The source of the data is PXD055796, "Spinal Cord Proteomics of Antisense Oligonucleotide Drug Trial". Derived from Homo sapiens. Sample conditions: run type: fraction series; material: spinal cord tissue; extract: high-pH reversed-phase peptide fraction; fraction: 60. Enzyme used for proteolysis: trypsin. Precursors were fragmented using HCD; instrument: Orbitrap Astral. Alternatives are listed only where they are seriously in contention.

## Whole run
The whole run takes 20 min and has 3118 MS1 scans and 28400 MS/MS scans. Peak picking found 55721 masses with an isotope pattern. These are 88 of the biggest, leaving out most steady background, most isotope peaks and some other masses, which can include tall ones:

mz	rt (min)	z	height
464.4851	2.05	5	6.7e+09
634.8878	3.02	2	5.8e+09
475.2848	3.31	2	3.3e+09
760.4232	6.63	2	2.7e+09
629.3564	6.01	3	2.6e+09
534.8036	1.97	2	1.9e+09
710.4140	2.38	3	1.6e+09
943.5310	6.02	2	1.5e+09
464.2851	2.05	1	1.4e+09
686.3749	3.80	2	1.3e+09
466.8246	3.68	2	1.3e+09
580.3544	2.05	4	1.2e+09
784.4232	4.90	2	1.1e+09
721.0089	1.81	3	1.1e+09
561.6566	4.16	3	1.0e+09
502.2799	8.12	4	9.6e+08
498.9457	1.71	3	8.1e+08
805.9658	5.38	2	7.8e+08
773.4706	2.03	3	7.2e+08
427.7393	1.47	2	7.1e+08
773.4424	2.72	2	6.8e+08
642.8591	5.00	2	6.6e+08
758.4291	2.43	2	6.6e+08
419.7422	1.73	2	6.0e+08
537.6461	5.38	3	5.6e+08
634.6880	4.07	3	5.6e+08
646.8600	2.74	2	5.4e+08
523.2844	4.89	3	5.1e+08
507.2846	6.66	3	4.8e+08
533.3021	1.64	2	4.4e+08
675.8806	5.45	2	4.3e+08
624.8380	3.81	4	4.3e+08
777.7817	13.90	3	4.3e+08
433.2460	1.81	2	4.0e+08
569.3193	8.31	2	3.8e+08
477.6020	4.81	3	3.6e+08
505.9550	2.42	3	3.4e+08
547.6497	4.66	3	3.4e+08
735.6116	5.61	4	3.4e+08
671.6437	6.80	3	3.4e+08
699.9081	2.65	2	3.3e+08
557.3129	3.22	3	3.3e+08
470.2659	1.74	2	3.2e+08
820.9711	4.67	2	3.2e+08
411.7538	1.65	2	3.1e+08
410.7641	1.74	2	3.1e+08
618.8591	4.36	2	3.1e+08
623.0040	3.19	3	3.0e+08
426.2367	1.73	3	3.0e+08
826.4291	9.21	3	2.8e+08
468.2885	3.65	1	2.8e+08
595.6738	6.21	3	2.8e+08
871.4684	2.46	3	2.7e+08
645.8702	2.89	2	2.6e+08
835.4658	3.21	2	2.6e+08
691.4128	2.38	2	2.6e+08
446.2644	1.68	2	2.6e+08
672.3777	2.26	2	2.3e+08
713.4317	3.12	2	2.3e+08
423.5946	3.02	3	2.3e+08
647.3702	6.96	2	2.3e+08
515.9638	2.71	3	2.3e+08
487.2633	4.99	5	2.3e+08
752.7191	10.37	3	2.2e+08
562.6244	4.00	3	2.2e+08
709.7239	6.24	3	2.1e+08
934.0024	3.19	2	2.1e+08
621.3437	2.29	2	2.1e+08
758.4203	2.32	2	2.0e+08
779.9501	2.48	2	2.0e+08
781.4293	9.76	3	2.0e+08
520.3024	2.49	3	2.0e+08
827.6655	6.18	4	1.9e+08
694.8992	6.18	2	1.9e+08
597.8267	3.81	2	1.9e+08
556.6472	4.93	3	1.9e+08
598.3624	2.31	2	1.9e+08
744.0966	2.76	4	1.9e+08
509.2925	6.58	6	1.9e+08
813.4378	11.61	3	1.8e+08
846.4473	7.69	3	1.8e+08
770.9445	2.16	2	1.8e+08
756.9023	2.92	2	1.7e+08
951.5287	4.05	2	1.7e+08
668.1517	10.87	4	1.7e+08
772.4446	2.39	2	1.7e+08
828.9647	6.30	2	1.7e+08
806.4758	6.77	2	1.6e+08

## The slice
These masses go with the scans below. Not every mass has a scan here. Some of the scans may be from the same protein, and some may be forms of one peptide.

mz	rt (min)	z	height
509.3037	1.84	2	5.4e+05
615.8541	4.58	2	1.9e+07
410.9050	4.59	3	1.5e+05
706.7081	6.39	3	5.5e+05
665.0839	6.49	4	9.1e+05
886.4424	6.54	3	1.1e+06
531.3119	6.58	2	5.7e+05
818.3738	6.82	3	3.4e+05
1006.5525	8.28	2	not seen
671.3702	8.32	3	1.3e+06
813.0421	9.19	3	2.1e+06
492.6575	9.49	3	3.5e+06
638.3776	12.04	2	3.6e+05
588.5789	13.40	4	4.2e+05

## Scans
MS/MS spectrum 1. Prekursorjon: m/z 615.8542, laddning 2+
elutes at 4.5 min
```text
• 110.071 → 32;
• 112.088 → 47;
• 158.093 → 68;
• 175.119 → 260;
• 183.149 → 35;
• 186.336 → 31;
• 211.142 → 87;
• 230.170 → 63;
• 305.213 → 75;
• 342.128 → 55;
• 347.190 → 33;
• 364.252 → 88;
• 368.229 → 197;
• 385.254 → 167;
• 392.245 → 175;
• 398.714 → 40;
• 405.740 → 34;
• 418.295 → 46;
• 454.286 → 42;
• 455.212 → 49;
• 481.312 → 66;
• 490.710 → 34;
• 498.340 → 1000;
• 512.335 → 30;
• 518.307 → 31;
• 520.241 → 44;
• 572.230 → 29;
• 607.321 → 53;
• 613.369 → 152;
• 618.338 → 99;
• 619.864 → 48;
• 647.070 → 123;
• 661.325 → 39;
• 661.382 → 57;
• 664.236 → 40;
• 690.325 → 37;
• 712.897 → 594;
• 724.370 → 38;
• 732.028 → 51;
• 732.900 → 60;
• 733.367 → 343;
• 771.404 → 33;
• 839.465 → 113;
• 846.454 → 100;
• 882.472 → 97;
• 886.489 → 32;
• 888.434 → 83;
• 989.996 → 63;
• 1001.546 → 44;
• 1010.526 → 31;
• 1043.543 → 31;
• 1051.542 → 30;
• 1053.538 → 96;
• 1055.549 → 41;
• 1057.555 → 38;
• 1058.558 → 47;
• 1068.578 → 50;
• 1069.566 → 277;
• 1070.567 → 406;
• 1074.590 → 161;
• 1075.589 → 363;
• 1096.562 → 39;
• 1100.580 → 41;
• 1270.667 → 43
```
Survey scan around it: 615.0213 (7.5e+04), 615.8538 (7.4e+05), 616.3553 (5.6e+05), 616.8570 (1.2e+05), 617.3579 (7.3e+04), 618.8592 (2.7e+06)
What each peak is: 175.119 (y1 +R), 385.254 (y3 +PL), 498.340 (y4 +L), 613.369 (y5 +D), 839.465 (y7 +PE), 392.245 (b1 +[TMTpro]-S), 618.338 (b3 +PE), 733.367 (b4 +D), 846.454 (b5 +L), 158.093 (y1-NH3), 368.229 (y3-NH3), 481.312 (y4-NH3), 364.252 (a1), 183.149 (int. LP-CO), 211.142 (int. LP), 342.128 (int. PED), 455.212 (int. PEDL), 112.088 (imm(R-NH3)), 305.213 (whole tag)
Best candidate: [TMTpro]-SPEDLPLR (confidence 99%)

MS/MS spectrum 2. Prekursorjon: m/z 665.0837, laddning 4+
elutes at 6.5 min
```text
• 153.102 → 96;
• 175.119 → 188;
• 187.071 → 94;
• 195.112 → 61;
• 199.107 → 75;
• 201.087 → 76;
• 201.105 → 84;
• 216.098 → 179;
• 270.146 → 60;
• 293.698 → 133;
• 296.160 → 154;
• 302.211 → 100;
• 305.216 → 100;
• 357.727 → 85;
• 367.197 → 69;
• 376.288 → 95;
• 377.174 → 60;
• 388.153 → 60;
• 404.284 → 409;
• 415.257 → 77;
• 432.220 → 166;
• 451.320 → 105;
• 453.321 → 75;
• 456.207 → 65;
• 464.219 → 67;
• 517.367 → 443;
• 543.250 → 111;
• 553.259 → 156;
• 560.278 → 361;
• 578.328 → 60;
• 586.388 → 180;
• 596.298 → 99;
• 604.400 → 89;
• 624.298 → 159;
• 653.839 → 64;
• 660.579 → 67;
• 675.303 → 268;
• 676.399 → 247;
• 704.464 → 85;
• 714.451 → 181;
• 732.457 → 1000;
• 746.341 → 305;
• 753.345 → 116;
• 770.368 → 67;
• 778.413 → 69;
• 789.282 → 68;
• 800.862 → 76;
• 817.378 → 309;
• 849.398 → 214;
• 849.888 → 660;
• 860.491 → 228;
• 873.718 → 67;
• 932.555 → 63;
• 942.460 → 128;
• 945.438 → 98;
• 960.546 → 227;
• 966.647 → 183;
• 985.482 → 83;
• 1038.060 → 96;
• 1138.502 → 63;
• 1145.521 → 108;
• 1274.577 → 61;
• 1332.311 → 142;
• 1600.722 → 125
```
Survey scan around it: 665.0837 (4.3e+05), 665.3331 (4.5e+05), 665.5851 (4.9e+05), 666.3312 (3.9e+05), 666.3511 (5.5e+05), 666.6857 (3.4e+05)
What each peak is: 175.119 (y1 +R), 432.220 (y3 +QE), 560.278 (y4 +Q), 675.303 (y5 +D), 746.341 (y6 +A), 817.378 (y7 +A), 945.438 (y8 +Q), 1145.521 (y10 +AE), 1274.577 (y11 +E), 1600.722 (y15), 800.862 (y15++), 849.398 (y16++ +P), 404.284 (b1 +[TMTpro]-V), 517.367 (b2 +L), 604.400 (b3 +S), 732.457 (b4 +Q), 960.546 (b6 +PM), 543.250 (y4-NH3), 464.219 (y8-H2O++), 586.388 (b3-H2O), 714.451 (b4-H2O), 376.288 (a1), 704.464 (a4), 932.555 (a6), 660.579 (parent-H2O++++), 187.071 (int. GE), 195.112 (int. PP), 199.107 (int. PT), 201.087 (int. EA), 216.098 (int. SQ), 270.146 (int. PTA), 296.160 (int. PPT), 367.197 (int. PPTA), 456.207 (int. PTAGE), 553.259 (int. PPTAGE), 305.216 (whole tag)
Best candidate: [TMTpro]-VLSQPMPPTAGEAEQAADQQER (confidence 99%)

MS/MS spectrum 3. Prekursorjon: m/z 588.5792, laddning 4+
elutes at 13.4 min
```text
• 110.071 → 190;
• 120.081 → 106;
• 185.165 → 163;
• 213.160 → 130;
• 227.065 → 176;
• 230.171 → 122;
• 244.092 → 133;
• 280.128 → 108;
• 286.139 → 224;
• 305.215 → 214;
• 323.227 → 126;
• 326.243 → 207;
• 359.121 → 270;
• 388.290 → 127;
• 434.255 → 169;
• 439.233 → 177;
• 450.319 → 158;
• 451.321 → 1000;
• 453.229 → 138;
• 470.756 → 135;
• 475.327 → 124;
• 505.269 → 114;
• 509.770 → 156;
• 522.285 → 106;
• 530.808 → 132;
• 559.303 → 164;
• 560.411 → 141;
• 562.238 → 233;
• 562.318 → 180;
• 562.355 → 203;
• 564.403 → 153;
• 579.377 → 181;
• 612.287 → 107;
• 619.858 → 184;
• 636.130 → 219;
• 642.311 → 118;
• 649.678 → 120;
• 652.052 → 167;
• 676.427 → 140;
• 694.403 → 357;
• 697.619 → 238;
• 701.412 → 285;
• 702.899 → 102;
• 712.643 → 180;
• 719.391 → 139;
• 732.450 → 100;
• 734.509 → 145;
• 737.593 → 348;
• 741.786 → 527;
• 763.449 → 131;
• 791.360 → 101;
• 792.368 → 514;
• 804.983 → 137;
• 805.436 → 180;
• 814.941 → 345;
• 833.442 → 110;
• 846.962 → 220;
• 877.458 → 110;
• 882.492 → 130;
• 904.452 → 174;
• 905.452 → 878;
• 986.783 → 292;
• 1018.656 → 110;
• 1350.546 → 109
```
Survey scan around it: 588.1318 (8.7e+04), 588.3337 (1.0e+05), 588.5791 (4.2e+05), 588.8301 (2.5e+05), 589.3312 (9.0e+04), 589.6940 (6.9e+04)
What each peak is: 451.321 (y1 +K[TMTpro]), 579.377 (y2 +Q), 694.403 (y3 +D), 434.255 (b1 +[TMTpro]-E), 562.318 (b2 +Q), 792.368 (b4 +DD), 905.452 (b5 +L), 562.355 (y2-NH3), 805.436 (y4-NH3), 877.458 (a5), 326.243 (int. LLV), 359.121 (int. QDD), 305.215 (whole tag)
Best candidate: [TMTpro]-EQDDLLVLLADQDQK[TMTpro] (confidence 99%)

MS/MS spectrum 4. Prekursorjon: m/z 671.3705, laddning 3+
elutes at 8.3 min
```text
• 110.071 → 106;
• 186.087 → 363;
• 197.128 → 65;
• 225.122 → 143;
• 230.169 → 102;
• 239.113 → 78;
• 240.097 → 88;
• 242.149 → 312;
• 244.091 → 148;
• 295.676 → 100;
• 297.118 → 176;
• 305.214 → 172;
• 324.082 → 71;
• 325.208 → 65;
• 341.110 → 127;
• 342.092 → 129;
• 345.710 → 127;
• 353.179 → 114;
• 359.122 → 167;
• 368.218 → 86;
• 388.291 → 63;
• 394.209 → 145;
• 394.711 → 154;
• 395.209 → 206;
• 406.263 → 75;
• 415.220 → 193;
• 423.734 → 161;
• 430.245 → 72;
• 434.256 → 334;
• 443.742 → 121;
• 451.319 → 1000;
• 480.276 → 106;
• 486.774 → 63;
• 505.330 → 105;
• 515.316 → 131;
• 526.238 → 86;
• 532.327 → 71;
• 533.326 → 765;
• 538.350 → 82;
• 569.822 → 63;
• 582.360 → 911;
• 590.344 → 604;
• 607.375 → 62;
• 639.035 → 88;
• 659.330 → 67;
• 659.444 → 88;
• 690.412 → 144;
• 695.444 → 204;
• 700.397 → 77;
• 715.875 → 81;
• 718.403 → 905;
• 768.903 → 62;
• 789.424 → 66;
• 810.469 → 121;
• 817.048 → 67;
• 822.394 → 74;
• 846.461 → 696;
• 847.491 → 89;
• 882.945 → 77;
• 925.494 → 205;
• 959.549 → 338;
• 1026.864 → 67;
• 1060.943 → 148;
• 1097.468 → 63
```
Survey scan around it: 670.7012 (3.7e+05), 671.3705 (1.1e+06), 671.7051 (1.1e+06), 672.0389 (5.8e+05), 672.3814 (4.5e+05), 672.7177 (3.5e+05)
What each peak is: 451.319 (y1 +K[TMTpro]), 582.360 (y2 +M), 695.444 (y3 +L), 810.469 (y4 +D), 925.494 (y5 +D), 434.256 (b1 +[TMTpro]-E), 533.326 (b2 +V), 590.344 (b3 +G), 718.403 (b4 +Q), 846.461 (b5 +Q), 959.549 (b6 +L), 515.316 (b2-H2O), 700.397 (b4-H2O), 406.263 (a1), 505.330 (a2), 690.412 (a4), 186.087 (int. GQ), 242.149 (int. QL), 244.091 (int. QD), 359.122 (int. QDD), 305.214 (whole tag)
Best candidate: [TMTpro]-EVGQQLQDDLMK[TMTpro] (confidence 99%)

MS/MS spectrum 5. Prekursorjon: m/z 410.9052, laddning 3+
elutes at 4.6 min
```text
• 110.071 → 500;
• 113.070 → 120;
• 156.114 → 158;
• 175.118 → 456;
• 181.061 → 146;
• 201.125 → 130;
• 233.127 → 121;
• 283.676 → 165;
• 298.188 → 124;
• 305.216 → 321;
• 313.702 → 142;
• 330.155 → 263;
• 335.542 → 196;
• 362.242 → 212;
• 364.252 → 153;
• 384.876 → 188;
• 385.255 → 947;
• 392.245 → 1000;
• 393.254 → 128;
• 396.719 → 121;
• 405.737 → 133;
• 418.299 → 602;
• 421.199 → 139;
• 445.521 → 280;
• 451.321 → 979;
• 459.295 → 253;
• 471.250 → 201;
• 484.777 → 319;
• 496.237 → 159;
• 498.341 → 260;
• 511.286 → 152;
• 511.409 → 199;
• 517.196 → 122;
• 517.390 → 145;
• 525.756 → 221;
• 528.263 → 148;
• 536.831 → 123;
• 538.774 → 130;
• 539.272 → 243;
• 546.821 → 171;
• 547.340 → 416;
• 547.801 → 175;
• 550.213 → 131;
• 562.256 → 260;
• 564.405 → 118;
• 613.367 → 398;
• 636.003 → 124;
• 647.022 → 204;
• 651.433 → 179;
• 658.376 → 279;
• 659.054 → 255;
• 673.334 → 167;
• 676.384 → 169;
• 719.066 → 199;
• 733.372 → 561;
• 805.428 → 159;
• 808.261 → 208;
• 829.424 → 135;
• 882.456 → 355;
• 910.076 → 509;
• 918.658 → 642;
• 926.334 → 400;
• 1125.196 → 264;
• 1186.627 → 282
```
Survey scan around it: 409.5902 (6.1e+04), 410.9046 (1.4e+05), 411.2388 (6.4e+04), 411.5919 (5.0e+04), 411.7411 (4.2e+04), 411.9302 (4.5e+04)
The same neutral mass as scan 1, at another charge and at about the same time. The peaks in common include scan 1's b1, b4, y1, y3, y4 and y5.
What each peak is: 175.118 (y1 +R), 385.255 (y3 +PL), 498.341 (y4 +L), 613.367 (y5 +D), 392.245 (b1 +[TMTpro]-S), 733.372 (b4 +PED), 364.252 (a1), 305.216 (whole tag)
Best candidate: [TMTpro]-SPEDLPLR (confidence 99%)

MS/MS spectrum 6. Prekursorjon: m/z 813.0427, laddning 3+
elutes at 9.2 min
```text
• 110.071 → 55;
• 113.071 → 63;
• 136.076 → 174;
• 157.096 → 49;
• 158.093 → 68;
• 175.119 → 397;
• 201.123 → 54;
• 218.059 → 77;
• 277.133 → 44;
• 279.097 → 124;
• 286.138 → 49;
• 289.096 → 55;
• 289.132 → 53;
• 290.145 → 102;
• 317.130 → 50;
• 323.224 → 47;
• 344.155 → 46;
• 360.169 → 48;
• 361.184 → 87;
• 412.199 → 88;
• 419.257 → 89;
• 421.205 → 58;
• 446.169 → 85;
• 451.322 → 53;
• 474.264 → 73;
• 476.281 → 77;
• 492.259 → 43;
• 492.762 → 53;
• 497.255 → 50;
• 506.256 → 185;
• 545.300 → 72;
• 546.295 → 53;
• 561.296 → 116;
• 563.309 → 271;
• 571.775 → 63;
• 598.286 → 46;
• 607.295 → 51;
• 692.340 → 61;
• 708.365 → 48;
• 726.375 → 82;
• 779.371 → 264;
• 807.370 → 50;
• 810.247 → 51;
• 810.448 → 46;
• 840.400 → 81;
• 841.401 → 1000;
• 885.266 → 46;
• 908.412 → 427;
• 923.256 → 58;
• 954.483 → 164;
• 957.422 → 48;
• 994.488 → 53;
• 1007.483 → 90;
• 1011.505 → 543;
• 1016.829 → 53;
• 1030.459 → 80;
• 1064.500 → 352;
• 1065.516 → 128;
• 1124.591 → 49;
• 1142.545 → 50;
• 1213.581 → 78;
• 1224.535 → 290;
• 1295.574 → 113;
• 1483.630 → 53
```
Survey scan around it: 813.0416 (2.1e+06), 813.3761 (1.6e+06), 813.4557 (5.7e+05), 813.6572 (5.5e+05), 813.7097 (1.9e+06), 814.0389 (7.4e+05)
What each peak is: 175.119 (y1 +R), 290.145 (y2 +D), 361.184 (y3 +A), 474.264 (y4 +L), 561.296 (y5 +S), 692.340 (y6 +M), 779.371 (y7 +S), 908.412 (y8 +E), 1007.483 (y9 +V), 1064.500 (y10 +G), 1224.535 (y11 +C[Carbamidomethyl]), 1295.574 (y12 +A), 1483.630 (y14 +GM), 419.257 (b1 +[TMTpro]-N), 476.281 (b2 +G), 563.309 (b3 +S), 726.375 (b4 +Y), 841.401 (b5 +D), 954.483 (b6 +I), 1011.505 (b7 +G), 1142.545 (b8 +M), 1213.581 (b9 +A), 158.093 (y1-NH3), 344.155 (y3-NH3), 545.300 (b3-H2O), 708.365 (b4-H2O), 994.488 (b7-NH3), 807.370 (parent-NH3+++), 157.096 (int. GV), 201.123 (int. SL), 218.059 (int. C[Carbamidomethyl]G), 279.097 (int. YD), 286.138 (int. DIG), 289.096 (int. AC[Carbamidomethyl]G), 446.169 (int. C[Carbamidomethyl]GVE), 136.076 (imm(Y))
Best candidate: [TMTpro]-NGSYDIGMAC[Carbamidomethyl]GVESMSLADR (confidence 99%)

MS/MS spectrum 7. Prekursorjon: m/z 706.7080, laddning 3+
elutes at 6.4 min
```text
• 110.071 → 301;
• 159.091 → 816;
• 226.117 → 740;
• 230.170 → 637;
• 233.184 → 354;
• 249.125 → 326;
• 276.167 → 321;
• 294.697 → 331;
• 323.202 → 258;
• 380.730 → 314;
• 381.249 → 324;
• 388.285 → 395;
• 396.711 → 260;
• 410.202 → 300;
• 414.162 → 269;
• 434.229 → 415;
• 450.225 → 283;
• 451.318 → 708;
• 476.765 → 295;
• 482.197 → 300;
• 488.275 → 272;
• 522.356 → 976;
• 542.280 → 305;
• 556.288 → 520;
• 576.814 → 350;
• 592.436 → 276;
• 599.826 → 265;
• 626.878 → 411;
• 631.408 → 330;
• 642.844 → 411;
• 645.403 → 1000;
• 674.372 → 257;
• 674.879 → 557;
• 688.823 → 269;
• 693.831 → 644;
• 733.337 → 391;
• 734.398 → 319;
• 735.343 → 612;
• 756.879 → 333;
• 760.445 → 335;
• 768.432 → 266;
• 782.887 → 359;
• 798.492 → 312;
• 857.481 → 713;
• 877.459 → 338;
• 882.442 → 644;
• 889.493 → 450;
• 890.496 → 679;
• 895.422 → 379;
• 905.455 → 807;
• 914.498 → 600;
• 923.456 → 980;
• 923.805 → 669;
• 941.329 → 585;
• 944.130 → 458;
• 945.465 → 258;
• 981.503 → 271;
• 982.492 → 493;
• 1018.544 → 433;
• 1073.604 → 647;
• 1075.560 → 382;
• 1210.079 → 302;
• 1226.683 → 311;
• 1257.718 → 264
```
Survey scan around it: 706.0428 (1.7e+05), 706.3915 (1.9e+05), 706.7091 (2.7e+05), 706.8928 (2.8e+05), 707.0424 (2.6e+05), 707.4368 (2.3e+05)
What each peak is: 451.318 (y1 +K[TMTpro]), 294.697 (y2++ +H), 645.403 (y3 +G), 323.202 (y3++), 857.481 (y5 +PD), 914.498 (y6 +G), 735.343 (b4), 905.455 (b6 +GL), 1018.544 (b7 +L), 542.280 (y7-NH3++), 877.459 (a6), 110.071 (imm(H)), 159.091 (imm(W))
Best candidate: [TMTpro]-GEEN[Deamidated]GLLWGPDGHK[TMTpro] (confidence 95%)

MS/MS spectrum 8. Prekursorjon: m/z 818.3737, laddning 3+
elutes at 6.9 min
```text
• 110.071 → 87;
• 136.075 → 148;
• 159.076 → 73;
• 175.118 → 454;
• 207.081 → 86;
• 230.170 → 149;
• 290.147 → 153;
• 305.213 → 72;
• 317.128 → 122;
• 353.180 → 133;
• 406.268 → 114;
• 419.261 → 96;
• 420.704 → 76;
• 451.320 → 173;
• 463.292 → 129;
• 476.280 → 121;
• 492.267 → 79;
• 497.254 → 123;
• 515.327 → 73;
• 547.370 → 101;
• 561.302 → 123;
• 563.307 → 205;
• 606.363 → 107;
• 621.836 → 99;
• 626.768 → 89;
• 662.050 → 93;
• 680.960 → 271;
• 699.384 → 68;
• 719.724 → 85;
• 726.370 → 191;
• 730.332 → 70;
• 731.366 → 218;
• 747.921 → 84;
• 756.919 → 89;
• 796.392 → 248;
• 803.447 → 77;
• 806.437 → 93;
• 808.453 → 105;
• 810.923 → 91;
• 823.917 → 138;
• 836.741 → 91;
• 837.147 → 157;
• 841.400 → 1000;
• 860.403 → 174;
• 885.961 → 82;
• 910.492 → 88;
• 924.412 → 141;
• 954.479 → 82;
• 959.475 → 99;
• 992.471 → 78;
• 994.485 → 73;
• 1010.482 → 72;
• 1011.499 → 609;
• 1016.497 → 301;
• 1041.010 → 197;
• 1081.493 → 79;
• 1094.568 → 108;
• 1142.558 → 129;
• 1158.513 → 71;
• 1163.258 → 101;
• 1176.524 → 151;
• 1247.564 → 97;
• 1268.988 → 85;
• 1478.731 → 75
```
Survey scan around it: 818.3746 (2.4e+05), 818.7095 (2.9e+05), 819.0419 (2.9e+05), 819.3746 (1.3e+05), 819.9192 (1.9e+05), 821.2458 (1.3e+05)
Against scan 6, the neutral mass is about 15.99 Da heavier. Recurring here: that scan's b4, b5, b6, b7, b8, y1, y2 and y5. Moved by the same mass: scan 6's y8 to 924.412.
What each peak is: 175.118 (y1 +R), 290.147 (y2 +D), 561.302 (y5 +SLA), 924.412 (y8 +ESM[Oxidation]), 419.261 (b1 +[TMTpro]-N), 476.280 (b2 +G), 563.307 (b3 +S), 726.370 (b4 +Y), 841.400 (b5 +D), 954.479 (b6 +I), 1011.499 (b7 +G), 1142.558 (b8 +M), 731.366 (y7-CH4SO), 959.475 (y9-CH4SO), 1016.497 (y10-CH4SO), 1176.524 (y11-CH4SO), 1247.564 (y12-CH4SO), 994.485 (b7-NH3), 317.128 (int. C[Carbamidomethyl]GV), 136.075 (imm(Y)), 305.213 (whole tag)
Best candidate: [TMTpro]-NGSYDIGMAC[Carbamidomethyl]GVESM[Oxidation]SLADR (confidence 99%)

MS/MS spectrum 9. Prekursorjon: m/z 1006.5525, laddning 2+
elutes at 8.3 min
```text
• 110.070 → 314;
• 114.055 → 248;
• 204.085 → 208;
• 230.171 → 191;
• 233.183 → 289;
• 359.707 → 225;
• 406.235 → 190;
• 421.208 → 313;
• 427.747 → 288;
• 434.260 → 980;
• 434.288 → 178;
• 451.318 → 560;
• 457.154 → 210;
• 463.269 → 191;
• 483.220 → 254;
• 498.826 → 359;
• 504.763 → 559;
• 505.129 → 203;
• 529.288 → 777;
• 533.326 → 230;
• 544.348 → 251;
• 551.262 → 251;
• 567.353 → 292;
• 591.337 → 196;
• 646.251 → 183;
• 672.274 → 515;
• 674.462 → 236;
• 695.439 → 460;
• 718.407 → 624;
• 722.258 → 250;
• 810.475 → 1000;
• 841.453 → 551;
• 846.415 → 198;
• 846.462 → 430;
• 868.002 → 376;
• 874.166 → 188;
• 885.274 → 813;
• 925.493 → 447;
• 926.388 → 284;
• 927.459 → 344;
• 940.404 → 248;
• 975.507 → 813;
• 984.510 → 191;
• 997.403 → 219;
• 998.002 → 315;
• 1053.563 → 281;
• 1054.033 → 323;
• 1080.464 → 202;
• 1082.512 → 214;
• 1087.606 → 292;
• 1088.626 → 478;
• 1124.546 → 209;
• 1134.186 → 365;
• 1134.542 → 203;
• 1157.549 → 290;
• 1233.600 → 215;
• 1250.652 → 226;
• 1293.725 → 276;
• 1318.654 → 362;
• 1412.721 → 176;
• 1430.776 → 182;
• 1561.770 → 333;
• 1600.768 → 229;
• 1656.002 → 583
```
The same neutral mass as scan 4, at another charge and at about the same time. Recurring here: scan 4's b1, b2, b4, b5, y1, y3, y4 and y5.
What each peak is: 451.318 (y1 +K[TMTpro]), 695.439 (y3 +LM), 810.475 (y4 +D), 925.493 (y5 +D), 1053.563 (y6 +Q), 434.260 (b1 +[TMTpro]-E), 533.326 (b2 +V), 718.407 (b4 +GQ), 846.462 (b5 +Q), 1087.606 (b7 +LQ), 1561.770 (b11), 434.288 (y1-NH3), 1412.721 (b10-H2O)
Best candidate: [TMTpro]-EVGQQLQDDLMK[TMTpro] (confidence 99%)

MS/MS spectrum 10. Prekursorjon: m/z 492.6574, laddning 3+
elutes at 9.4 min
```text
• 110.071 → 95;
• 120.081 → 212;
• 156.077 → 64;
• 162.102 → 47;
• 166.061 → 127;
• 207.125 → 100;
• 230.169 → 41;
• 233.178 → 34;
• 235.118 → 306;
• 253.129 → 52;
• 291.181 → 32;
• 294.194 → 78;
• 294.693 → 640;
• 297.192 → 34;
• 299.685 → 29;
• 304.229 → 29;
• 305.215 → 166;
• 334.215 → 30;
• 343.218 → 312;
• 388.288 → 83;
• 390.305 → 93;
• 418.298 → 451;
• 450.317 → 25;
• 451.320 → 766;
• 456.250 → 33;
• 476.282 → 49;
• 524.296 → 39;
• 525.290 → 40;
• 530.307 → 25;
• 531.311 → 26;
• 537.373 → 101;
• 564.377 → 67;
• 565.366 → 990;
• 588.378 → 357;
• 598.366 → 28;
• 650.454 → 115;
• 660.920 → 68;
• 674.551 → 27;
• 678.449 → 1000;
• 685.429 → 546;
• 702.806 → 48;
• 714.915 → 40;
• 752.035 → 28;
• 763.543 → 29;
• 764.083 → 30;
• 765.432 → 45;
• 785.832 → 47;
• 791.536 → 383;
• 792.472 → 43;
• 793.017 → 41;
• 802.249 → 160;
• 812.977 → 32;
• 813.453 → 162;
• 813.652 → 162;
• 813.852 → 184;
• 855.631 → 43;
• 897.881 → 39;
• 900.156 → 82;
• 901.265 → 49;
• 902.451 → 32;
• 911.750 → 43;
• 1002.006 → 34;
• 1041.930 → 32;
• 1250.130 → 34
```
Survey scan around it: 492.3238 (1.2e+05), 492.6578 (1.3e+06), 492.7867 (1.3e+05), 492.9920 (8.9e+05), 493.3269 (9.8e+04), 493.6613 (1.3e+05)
What each peak is: 451.320 (y1 +K[TMTpro]), 588.378 (y2 +H), 294.693 (y2++), 685.429 (y3 +P), 343.218 (y3++), 418.298 (b1 +[TMTpro]-L), 565.366 (b2 +F), 678.449 (b3 +L), 791.536 (b4 +L), 390.305 (a1), 537.373 (a2), 650.454 (a3), 763.543 (a4), 207.125 (int. PH-CO), 235.118 (int. PH), 110.071 (imm(H)), 120.081 (imm(F)), 305.215 (whole tag)
Best candidate: [TMTpro]-LFLLPHK[TMTpro] (confidence 80%)

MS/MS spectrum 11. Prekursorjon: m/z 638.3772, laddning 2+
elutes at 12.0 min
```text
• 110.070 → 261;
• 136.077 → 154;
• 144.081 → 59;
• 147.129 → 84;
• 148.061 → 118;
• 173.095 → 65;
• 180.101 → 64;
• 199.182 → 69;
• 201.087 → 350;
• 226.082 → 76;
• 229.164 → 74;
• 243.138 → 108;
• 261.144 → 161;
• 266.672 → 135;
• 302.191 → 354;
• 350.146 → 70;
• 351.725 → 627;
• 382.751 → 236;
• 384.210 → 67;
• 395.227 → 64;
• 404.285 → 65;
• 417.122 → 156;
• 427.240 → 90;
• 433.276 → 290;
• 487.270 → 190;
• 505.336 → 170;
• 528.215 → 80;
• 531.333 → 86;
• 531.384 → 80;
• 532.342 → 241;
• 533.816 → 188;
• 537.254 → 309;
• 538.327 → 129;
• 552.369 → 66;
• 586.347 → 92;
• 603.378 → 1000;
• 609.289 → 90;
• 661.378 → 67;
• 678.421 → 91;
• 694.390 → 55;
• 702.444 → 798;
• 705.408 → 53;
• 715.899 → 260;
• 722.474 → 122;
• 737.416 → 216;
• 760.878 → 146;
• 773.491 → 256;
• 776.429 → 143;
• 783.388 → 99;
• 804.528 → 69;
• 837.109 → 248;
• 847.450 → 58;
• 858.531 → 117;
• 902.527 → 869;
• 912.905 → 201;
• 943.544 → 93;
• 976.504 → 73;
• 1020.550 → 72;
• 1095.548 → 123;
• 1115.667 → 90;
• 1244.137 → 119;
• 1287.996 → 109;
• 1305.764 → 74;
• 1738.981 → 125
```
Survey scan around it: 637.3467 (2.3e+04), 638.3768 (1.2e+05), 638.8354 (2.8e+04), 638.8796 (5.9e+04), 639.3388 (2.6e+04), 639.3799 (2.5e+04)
What each peak is: 148.061 (y1 +E), 261.144 (y2 +L), 433.276 (b1 +[TMTpro]-Q), 532.342 (b2 +V), 603.378 (b3 +A), 702.444 (b4 +V), 773.491 (b5 +A), 902.527 (b6 +E), 243.138 (y2-H2O), 586.347 (b3-NH3)
Best candidate: [TMTpro]-QVAVAELLE (confidence 99%)

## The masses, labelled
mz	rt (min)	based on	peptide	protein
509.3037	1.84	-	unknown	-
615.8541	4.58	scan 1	[TMTpro]-SPEDLPLR	WFS1
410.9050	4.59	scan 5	[TMTpro]-SPEDLPLR	WFS1
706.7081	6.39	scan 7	[TMTpro]-GEEN[Deamidated]GLLWGPDGHK[TMTpro]	KANK4
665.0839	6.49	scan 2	[TMTpro]-VLSQPMPPTAGEAEQAADQQER	HSPBP1
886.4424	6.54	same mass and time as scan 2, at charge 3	[TMTpro]-VLSQPMPPTAGEAEQAADQQER	HSPBP1
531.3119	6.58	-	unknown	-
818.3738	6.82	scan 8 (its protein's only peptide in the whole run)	[TMTpro]-NGSYDIGMAC[Carbamidomethyl]GVESM[Oxidation]SLADR	ACAA1 (rests on one peptide)
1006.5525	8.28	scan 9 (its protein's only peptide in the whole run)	[TMTpro]-EVGQQLQDDLMK[TMTpro]	SRGAP2 (or a close relative) (rests on one peptide)
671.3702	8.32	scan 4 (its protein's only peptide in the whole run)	[TMTpro]-EVGQQLQDDLMK[TMTpro]	SRGAP2 (or a close relative) (rests on one peptide)
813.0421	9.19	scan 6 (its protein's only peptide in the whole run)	[TMTpro]-NGSYDIGMAC[Carbamidomethyl]GVESMSLADR	ACAA1 (rests on one peptide)
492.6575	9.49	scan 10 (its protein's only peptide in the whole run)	[TMTpro]-LFLLPHK[TMTpro] (uncertain)	SSRP1, if the peptide is right (rests on one peptide)
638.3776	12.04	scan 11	[TMTpro]-QVAVAELLE	WFS1
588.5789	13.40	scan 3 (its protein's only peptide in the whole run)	[TMTpro]-EQDDLLVLLADQDQK[TMTpro]	USO1 (rests on one peptide)

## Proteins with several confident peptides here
- Scans 1, 5 and 11: 2 peptides of Wolframin (WFS1, O76024). These scans cover residues 194-202 and 278-285 of its 890 residues.